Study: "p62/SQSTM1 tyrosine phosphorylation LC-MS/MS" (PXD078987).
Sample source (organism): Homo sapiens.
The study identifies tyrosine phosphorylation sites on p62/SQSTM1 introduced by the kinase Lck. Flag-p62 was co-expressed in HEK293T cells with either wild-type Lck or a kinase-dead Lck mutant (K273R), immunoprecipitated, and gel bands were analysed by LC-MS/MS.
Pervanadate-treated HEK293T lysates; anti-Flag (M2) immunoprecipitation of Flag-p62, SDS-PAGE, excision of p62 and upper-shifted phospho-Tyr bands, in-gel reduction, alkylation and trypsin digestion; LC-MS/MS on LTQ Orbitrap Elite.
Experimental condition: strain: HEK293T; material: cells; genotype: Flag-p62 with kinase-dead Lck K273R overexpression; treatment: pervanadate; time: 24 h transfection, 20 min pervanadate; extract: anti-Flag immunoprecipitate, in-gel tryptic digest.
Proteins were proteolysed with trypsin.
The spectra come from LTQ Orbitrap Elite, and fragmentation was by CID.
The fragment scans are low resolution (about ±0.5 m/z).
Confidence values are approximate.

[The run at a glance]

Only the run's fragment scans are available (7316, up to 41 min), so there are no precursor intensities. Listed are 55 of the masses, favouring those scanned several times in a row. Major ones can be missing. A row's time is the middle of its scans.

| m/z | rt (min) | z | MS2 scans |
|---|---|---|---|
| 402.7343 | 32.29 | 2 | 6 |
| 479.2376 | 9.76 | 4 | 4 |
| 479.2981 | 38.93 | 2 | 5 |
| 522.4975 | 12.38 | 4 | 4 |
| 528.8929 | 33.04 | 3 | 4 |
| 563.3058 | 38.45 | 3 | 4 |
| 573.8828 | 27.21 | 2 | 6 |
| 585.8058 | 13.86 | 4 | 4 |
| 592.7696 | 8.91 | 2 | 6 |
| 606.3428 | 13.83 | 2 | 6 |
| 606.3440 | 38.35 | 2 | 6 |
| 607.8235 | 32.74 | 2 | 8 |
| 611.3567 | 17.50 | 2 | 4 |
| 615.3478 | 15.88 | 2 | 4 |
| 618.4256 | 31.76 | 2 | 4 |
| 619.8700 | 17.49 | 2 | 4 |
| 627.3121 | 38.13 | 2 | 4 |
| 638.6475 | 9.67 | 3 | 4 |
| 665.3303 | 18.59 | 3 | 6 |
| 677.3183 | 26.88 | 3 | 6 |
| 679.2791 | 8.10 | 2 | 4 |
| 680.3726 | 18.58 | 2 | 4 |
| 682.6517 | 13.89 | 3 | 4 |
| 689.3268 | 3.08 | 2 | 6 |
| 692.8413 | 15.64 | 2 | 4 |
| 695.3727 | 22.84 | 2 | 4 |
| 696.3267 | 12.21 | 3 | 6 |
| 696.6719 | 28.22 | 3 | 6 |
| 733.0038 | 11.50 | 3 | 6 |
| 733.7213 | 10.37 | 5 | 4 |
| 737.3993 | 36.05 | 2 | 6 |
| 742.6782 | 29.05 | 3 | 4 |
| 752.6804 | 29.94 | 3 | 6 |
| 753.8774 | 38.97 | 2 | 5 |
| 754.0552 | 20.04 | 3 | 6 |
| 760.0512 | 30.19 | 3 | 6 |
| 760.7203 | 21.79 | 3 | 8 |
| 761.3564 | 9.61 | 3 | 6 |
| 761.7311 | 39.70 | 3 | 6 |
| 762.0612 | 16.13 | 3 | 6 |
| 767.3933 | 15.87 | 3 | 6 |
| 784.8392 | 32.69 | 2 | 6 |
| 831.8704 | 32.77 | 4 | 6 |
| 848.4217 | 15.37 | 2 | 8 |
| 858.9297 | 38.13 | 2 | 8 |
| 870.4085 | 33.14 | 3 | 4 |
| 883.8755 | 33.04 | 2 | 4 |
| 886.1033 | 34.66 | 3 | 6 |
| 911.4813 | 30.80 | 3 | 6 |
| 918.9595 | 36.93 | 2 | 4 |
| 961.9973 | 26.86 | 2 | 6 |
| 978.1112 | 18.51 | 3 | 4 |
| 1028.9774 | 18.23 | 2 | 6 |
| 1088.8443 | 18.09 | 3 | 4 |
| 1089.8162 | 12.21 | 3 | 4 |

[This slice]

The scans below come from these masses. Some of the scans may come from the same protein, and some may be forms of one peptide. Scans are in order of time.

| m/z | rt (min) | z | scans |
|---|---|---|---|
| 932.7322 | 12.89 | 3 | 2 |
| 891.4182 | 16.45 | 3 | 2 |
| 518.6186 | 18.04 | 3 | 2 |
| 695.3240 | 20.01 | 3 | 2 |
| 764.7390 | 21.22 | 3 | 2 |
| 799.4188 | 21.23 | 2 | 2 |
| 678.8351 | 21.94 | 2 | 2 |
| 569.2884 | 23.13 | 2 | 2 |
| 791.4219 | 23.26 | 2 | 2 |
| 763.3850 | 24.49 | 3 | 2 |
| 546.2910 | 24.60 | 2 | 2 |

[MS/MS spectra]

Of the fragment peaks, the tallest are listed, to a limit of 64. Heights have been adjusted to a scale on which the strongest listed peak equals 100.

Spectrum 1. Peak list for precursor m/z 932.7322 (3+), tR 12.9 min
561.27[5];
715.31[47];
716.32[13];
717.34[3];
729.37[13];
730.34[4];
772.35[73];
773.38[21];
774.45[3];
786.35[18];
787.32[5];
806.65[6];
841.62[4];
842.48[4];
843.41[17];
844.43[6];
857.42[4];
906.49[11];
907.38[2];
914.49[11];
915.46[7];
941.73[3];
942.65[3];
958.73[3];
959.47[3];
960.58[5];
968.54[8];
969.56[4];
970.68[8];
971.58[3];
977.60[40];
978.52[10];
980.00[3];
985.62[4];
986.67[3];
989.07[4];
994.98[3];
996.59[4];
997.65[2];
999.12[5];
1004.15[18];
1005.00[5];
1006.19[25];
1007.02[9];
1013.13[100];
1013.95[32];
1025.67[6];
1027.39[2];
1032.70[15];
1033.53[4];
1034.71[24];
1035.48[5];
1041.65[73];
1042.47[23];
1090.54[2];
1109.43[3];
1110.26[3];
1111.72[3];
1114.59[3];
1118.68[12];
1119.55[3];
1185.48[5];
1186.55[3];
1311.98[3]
Potential peptides: {"RFSFC(cam)C(cam)SPE(me)PEAEAEAAAGPGPC(cam)ER": "30%", "RFSFC(cam)C(cam)SPEPEAE(me)AEAAAGPGPC(cam)ER": "20%", "RFSFC(cam)C(cam)SPEPE(me)AEAEAAAGPGPC(cam)ER": "20%", "R(me)FSFC(cam)C(cam)SPEPEAEAEAAAGPGPC(cam)ER": "10%"}
Too few site-determining ions to place the modification firmly.
Source protein: Sequestosome-1 (SQSTM1, Q13501)
Annotated peaks (best match): 561.27: y4; 715.31: y6; 772.35: y7; 843.41: y8; 914.49: y9; 985.62: y10; 1114.59: y11; 906.49: b15 2+; 977.60: b17 2+; 1013.13: b18 2+; 1041.65: b19 2+; 1118.68: b21 2+; 1004.15: b18-H2O 2+; 1032.70: b19-H2O 2+; 716.32: y6 13C; 773.38: y7 13C; 844.43: y8 13C; 915.46: y9 13C; 986.67: y10 13C

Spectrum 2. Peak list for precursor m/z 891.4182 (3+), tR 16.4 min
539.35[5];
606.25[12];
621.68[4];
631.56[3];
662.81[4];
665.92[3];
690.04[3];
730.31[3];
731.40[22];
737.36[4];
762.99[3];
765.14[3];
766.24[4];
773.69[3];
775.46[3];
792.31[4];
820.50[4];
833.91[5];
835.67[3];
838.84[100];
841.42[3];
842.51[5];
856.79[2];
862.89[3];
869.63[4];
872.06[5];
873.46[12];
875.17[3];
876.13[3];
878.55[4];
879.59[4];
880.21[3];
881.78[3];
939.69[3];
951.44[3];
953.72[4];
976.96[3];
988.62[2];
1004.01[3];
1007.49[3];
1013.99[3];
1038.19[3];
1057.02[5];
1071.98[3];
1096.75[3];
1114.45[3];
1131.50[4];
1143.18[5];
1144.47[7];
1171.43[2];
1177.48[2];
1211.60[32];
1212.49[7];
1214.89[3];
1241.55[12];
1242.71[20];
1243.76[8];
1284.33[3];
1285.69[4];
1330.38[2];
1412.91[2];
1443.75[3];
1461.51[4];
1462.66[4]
Potential peptides: {"C(cam)E(me)LSSSVQTDINLPYLTM(ox)DSSGPK": "20%", "C(cam)ELSSSVQTD(me)INLPYLTM(ox)DSSGPK": "15%"}
Too few site-determining ions to place the modification firmly.
Source protein: Stress-70 protein, mitochondrial (HSPA9, P38646), if the peptide is right
Annotated peaks (best match): 737.36: y7; 951.44: y9; 1114.45: y10; 1211.60: y11; 606.25: y11 2+; 662.81: y12 2+; 833.91: y15 2+; 731.40: b13 2+; 1212.49: y11 13C

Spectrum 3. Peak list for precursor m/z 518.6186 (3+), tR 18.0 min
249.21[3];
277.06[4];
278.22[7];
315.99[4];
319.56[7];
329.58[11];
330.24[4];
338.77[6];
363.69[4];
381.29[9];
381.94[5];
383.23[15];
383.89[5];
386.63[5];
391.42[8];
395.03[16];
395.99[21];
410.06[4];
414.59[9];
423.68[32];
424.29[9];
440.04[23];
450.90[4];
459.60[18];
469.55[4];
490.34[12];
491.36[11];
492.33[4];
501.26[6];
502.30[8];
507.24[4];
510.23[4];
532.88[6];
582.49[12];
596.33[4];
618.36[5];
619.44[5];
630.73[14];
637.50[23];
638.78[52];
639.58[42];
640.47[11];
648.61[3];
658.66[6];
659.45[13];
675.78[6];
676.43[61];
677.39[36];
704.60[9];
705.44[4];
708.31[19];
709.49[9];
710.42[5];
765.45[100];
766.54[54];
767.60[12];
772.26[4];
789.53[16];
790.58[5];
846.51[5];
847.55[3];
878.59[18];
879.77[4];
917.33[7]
Potential peptides: {"LYSPSQIGAFVLMK": "99%"}
Source protein: Stress-70 protein, mitochondrial (HSPA9, P38646)
Annotated peaks: 278.22: y2; 391.42: y3; 490.34: y4; 637.50: y5; 765.45: y7; 383.23: y7 2+; 878.59: y8; 440.04: y8 2+; 676.43: b6; 789.53: b7; 846.51: b8; 423.68: b8 2+; 459.60: b9 2+; 532.88: b10 2+; 582.49: b11 2+; 638.78: b12 2+; 704.60: b13 2+; 659.45: b6-NH3; 249.21: a2; 766.54: y7 13C; 790.58: b7 13C; 879.77: y8 13C

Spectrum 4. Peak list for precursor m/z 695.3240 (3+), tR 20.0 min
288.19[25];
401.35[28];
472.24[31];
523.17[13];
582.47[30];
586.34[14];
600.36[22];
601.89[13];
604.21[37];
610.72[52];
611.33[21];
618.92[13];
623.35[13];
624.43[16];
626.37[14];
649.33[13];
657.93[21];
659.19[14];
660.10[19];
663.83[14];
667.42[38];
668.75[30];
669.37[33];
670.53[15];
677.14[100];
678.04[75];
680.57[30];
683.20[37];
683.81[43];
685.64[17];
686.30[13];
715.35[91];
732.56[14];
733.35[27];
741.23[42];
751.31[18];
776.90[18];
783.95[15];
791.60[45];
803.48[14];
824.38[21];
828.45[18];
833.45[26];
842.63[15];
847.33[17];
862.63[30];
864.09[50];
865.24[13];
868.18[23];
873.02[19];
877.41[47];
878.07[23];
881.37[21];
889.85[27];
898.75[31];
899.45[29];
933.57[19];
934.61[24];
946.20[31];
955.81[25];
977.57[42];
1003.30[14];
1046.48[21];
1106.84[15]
Potential peptides: {"(fo)-STNGDTFLGGEDFDQALLR": "80%"}
Source protein: Stress-70 protein, mitochondrial (HSPA9, P38646), if the peptide is right
Annotated peaks: 288.19: y2; 401.35: y3; 472.24: y4; 600.36: y5; 715.35: y6; 862.63: y7; 977.57: y8; 582.47: y10 2+; 610.72: y11 2+; 667.42: y12 2+; 741.23: y13 2+; 791.60: y14 2+; 877.41: y16 2+; 934.61: y17 2+; 604.21: b6; 751.31: b7; 685.64: b13 2+; 842.63: b16 2+; 898.75: b17 2+; 955.81: b18 2+; 733.35: b7-H2O; 847.33: b8-NH3; 833.45: b16-H2O 2+

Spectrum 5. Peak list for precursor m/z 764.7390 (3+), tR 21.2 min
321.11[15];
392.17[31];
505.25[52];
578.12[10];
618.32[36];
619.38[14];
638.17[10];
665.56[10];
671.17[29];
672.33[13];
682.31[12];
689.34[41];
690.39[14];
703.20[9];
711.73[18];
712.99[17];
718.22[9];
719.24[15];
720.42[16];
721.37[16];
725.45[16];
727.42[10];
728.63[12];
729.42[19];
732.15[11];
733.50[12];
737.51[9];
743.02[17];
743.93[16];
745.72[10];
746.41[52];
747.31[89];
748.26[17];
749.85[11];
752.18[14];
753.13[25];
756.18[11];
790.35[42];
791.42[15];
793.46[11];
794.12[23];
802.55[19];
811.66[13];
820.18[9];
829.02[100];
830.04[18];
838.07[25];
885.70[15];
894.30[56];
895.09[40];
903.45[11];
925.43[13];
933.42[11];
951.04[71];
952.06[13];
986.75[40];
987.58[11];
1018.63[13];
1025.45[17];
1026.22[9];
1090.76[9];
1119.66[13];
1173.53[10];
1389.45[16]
Potential peptides: {"LESLDISNTSITDITALLAC(pam)K": "75%"}
Source protein: Protein zyg-11 homolog B (ZYG11B, Q9C0D3), if the peptide is right
Annotated peaks: 321.11: y2; 392.17: y3; 505.25: y4; 618.32: y5; 689.34: y6; 790.35: y7; 903.45: y8; 1018.63: y9; 1119.66: y10; 811.66: y15 2+; 925.43: y17 2+; 1025.45: y19 2+; 1173.53: b11; 752.18: b14 2+; 838.07: b16 2+; 894.30: b17 2+; 951.04: b18 2+; 986.75: b19 2+; 743.02: b14-H2O 2+; 793.46: b15-H2O 2+; 829.02: b16-H2O 2+; 802.55: b15 2+ or y15-H2O 2+; 619.38: y5 13C; 690.39: y6 13C; 791.42: y7 13C

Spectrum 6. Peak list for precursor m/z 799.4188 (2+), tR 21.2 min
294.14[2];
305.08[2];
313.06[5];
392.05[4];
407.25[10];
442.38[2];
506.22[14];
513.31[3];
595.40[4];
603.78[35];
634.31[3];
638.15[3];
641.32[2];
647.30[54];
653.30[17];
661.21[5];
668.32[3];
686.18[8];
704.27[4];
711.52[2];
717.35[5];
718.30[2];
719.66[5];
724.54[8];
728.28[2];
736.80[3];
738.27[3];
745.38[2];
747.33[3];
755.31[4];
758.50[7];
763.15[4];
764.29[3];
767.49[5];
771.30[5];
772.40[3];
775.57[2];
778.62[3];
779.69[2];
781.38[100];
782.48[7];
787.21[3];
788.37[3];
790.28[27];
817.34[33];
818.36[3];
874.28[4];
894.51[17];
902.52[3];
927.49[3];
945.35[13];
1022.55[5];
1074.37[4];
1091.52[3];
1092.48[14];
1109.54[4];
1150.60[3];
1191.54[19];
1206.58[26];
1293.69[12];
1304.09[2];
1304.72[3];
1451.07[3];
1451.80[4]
Potential peptides: {"(fo)-LYSPSQIGAFVLM(ox)K": "85%"}
Source protein: Stress-70 protein, mitochondrial (HSPA9, P38646)
Annotated peaks: 294.14: y2; 407.25: y3; 506.22: y4; 653.30: y5; 781.38: y7; 894.51: y8; 1022.55: y9; 1109.54: y10; 1206.58: y11; 603.78: y11 2+; 1293.69: y12; 647.30: y12 2+; 305.08: b2; 392.05: b3; 704.27: b6; 817.34: b7; 874.28: b8; 945.35: b9; 1092.48: b10; 1191.54: b11; 1304.72: b12; 1451.80: b13; 1091.52: y10-H2O; 686.18: b6-H2O; 927.49: b9-H2O; 790.28: p-H2O 2+; 782.48: y7 13C; 818.36: b7 13C

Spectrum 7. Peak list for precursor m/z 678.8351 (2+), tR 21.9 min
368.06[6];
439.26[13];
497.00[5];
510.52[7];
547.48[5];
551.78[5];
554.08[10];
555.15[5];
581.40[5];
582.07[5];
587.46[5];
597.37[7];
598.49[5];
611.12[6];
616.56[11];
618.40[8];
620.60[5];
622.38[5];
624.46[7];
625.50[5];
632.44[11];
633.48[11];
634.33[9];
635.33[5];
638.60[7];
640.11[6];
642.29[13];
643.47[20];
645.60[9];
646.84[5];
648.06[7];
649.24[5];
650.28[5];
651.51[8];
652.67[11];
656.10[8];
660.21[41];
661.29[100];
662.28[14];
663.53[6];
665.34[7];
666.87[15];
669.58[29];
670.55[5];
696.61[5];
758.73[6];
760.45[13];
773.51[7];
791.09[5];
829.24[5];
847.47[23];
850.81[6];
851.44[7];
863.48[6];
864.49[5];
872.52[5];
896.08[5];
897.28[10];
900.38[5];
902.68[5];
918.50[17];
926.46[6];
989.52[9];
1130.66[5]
Potential peptides: {"(fo)-ILLAASC(cam)DYFR": "85%"}
Source protein: Kelch-like protein 22 (KLHL22, Q53GT1)
Annotated peaks: 760.45: y5; 847.47: y6; 918.50: y7; 989.52: y8; 439.26: b4; 510.52: b5; 597.37: b6; 872.52: b8; 900.38: y7-H2O

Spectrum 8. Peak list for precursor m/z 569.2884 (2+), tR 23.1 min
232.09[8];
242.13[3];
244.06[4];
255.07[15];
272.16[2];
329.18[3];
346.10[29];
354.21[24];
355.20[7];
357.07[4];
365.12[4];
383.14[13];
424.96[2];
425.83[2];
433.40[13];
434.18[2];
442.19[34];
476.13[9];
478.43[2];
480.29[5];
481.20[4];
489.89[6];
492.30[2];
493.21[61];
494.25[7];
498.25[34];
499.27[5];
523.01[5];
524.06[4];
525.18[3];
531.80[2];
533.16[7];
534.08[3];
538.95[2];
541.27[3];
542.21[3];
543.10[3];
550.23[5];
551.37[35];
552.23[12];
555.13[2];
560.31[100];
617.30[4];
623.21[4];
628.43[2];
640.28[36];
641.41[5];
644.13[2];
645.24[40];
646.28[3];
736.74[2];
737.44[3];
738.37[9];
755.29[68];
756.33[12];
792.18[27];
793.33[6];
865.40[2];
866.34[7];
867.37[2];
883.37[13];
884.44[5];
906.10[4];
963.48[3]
Potential peptides: {"(fo)-LLQDFFNGR": "90%"}
Source protein: Heat shock 70 kDa protein 1A (HSPA1A, P0DMV8)
Annotated peaks: 232.09: y2; 346.10: y3; 493.21: y4; 640.28: y5; 755.29: y6; 883.37: y7; 442.19: y7 2+; 255.07: b2; 383.14: b3; 498.25: b4; 645.24: b5; 963.48: b8; 329.18: y3-NH3; 476.13: y4-NH3; 623.21: y5-NH3; 738.37: y6-NH3; 865.40: y7-H2O; 866.34: y7-NH3; 433.40: y7-H2O 2+; 365.12: b3-H2O; 480.29: b4-H2O; 617.30: a5; 560.31: p-H2O 2+; 494.25: y4 13C; 499.27: b4 13C; 641.41: y5 13C; 646.28: b5 13C; 756.33: y6 13C; 867.37: y7-NH3 13C; 884.44: y7 13C

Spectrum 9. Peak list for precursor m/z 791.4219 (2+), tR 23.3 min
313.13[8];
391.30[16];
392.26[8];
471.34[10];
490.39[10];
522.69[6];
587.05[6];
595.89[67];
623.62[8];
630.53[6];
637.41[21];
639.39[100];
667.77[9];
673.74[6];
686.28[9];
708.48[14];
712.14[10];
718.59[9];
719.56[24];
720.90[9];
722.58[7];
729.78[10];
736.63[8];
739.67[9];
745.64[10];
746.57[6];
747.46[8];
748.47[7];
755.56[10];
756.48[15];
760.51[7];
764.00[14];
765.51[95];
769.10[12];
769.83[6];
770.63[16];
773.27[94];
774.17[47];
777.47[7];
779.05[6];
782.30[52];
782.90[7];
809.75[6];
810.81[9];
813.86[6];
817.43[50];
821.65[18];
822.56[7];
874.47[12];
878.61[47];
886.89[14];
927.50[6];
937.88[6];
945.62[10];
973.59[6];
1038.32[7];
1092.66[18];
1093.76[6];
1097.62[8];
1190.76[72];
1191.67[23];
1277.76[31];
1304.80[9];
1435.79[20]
Against scan 6, this peptide measures about 15.99 Da lighter. Shared peaks include scan 6's b3, b7, b8, b9, b10 and b12. Moved by the same mass: that scan's b13 to 1435.79, y3 to 391.30, y4 to 490.39, y5 to 637.41, y7 to 765.51.
Potential peptides: {"(fo)-LYSPSQIGAFVLMK": "85%"}
Source protein: Stress-70 protein, mitochondrial (HSPA9, P38646)
Annotated peaks: 391.30: y3; 490.39: y4; 637.41: y5; 708.48: y6; 765.51: y7; 878.61: y8; 1190.76: y11; 595.89: y11 2+; 1277.76: y12; 639.39: y12 2+; 720.90: y13 2+; 392.26: b3; 817.43: b7; 874.47: b8; 945.62: b9; 1092.66: b10; 1304.80: b12; 1435.79: b13; 747.46: y7-H2O; 587.05: y11-H2O 2+; 630.53: y12-H2O 2+; 712.14: y13-H2O 2+; 471.34: b4-H2O; 686.28: b6-H2O; 927.50: b9-H2O; 782.30: p-H2O 2+

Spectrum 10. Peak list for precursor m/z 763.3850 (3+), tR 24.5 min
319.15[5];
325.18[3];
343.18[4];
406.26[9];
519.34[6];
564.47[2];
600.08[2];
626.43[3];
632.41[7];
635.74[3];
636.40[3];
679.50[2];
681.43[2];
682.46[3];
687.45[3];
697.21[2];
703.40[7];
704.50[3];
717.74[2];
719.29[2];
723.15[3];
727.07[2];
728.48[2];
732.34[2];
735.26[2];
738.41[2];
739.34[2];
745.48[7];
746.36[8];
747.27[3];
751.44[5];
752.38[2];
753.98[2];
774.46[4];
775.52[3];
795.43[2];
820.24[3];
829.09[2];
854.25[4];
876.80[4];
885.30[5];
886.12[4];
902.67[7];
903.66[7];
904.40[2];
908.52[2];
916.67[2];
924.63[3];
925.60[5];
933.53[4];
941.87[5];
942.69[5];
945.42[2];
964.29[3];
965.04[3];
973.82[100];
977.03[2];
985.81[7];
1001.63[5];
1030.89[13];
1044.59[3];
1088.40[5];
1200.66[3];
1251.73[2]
Potential peptides: {"(fo)-SINPDEAVAYGAAVQAAILSGDK": "80%"}
Source protein: Heat shock cognate 71 kDa protein (HSPA8, P11142), if the peptide is right
Annotated peaks: 319.15: y3; 406.26: y4; 519.34: y5; 632.41: y6; 703.40: y7; 774.46: y8; 902.67: y9; 1001.63: y10; 1200.66: y13; 682.46: y14 2+; 973.82: y20 2+; 1030.89: y21 2+; 343.18: b3; 325.18: b3-H2O; 704.50: y7 13C

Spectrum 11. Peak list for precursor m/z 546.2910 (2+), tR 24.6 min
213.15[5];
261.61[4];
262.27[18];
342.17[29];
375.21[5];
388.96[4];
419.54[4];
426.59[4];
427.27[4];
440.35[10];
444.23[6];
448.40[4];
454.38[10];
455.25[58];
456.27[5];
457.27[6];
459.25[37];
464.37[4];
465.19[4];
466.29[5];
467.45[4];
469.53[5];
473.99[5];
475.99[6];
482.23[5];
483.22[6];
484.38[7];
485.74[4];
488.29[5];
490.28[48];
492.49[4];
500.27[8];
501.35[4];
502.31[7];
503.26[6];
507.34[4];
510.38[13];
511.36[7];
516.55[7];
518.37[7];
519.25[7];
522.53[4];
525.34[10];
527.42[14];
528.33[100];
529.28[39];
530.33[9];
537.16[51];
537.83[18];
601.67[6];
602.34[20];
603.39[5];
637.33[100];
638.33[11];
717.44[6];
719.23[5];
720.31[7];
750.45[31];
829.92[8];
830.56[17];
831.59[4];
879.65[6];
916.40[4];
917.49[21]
Potential peptides: {"(fo)-LAELFDLSR": "90%"}
Source protein: Kelch-like protein 22 (KLHL22, Q53GT1)
Annotated peaks: 262.27: y2; 375.21: y3; 490.28: y4; 637.33: y5; 750.45: y6; 440.35: y7 2+; 213.15: b2; 342.17: b3; 455.25: b4; 602.34: b5; 717.44: b6; 830.56: b7; 917.49: b8; 427.27: a4; 537.16: p-H2O 2+; 456.27: b4 13C; 603.39: b5 13C; 638.33: y5 13C; 831.59: b7 13C

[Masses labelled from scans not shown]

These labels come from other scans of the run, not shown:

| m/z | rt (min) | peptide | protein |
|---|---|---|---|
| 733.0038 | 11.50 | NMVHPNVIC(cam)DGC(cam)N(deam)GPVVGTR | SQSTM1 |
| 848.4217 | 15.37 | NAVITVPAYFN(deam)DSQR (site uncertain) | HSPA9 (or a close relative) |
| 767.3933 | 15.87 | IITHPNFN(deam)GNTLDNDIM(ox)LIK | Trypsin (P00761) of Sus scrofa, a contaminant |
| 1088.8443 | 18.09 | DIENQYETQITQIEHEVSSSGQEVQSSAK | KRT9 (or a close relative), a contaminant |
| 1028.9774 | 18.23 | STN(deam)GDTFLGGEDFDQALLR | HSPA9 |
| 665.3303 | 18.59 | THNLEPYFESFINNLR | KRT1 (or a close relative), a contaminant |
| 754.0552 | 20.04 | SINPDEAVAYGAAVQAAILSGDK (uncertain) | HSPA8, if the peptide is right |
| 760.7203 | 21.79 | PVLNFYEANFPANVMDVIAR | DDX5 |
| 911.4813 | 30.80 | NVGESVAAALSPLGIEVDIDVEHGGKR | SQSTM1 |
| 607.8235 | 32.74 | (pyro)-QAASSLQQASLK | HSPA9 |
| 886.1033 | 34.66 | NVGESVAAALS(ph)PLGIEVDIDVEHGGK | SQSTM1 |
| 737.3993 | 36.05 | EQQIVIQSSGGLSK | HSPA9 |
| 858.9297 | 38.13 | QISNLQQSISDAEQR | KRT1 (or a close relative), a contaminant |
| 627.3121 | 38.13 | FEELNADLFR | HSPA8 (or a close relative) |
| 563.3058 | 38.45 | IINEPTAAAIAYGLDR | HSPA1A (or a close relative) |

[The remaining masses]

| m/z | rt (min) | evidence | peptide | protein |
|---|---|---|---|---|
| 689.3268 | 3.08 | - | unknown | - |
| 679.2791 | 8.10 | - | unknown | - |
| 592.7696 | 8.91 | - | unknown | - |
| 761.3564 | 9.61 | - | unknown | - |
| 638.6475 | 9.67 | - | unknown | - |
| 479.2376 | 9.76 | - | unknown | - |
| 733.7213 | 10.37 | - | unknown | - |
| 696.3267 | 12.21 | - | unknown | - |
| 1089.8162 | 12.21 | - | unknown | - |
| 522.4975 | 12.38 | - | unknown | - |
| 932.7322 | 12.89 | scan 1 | RFSFC(cam)C(cam)SPE(me)PEAEAEAAAGPGPC(cam)ER (site uncertain) | SQSTM1 |
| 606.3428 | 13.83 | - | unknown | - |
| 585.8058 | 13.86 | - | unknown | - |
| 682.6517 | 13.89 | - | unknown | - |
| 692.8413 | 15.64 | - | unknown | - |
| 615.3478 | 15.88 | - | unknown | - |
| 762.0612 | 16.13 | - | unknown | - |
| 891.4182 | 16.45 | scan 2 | C(cam)E(me)LSSSVQTDINLPYLTM(ox)DSSGPK (only a guess) | HSPA9, if the peptide is right |
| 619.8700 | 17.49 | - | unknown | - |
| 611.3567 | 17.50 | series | likely a PEG-type polymer or detergent, one of a series 44.026 Da apart in neutral mass | - |
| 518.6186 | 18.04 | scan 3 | LYSPSQIGAFVLMK | HSPA9 |
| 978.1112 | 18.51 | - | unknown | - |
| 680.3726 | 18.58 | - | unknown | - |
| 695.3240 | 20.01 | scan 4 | (fo)-STNGDTFLGGEDFDQALLR (uncertain) | HSPA9, if the peptide is right |
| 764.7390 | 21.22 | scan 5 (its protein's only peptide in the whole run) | LESLDISNTSITDITALLAC(pam)K (uncertain) | ZYG11B, if the peptide is right (rests on one peptide) |
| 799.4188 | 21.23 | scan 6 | (fo)-LYSPSQIGAFVLM(ox)K | HSPA9 |
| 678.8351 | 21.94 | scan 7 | (fo)-ILLAASC(cam)DYFR | KLHL22 |
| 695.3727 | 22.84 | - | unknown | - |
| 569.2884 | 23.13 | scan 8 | (fo)-LLQDFFNGR | HSPA1A |
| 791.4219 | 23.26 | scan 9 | (fo)-LYSPSQIGAFVLMK | HSPA9 |
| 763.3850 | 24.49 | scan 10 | (fo)-SINPDEAVAYGAAVQAAILSGDK (uncertain) | HSPA8, if the peptide is right |
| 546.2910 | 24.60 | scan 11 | (fo)-LAELFDLSR | KLHL22 |
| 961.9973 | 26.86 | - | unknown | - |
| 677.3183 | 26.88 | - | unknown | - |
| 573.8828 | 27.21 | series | likely a PEG-type polymer or detergent, one of a series 44.026 Da apart in neutral mass | - |
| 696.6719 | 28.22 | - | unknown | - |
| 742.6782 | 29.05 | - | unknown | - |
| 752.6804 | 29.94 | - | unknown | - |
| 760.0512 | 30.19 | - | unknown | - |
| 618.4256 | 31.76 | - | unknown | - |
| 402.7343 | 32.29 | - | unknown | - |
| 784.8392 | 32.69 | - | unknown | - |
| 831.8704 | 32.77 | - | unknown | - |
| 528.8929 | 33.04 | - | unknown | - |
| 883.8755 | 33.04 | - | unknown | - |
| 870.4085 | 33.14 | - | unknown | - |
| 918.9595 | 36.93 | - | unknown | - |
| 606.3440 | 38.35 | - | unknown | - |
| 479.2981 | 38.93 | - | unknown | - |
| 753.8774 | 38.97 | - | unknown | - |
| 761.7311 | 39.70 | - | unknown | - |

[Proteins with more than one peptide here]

- Scans 7 and 11: 2 peptides of Kelch-like protein 22 (KLHL22, Q53GT1). These scans cover residues 66-76 and 158-166 of its 634 residues.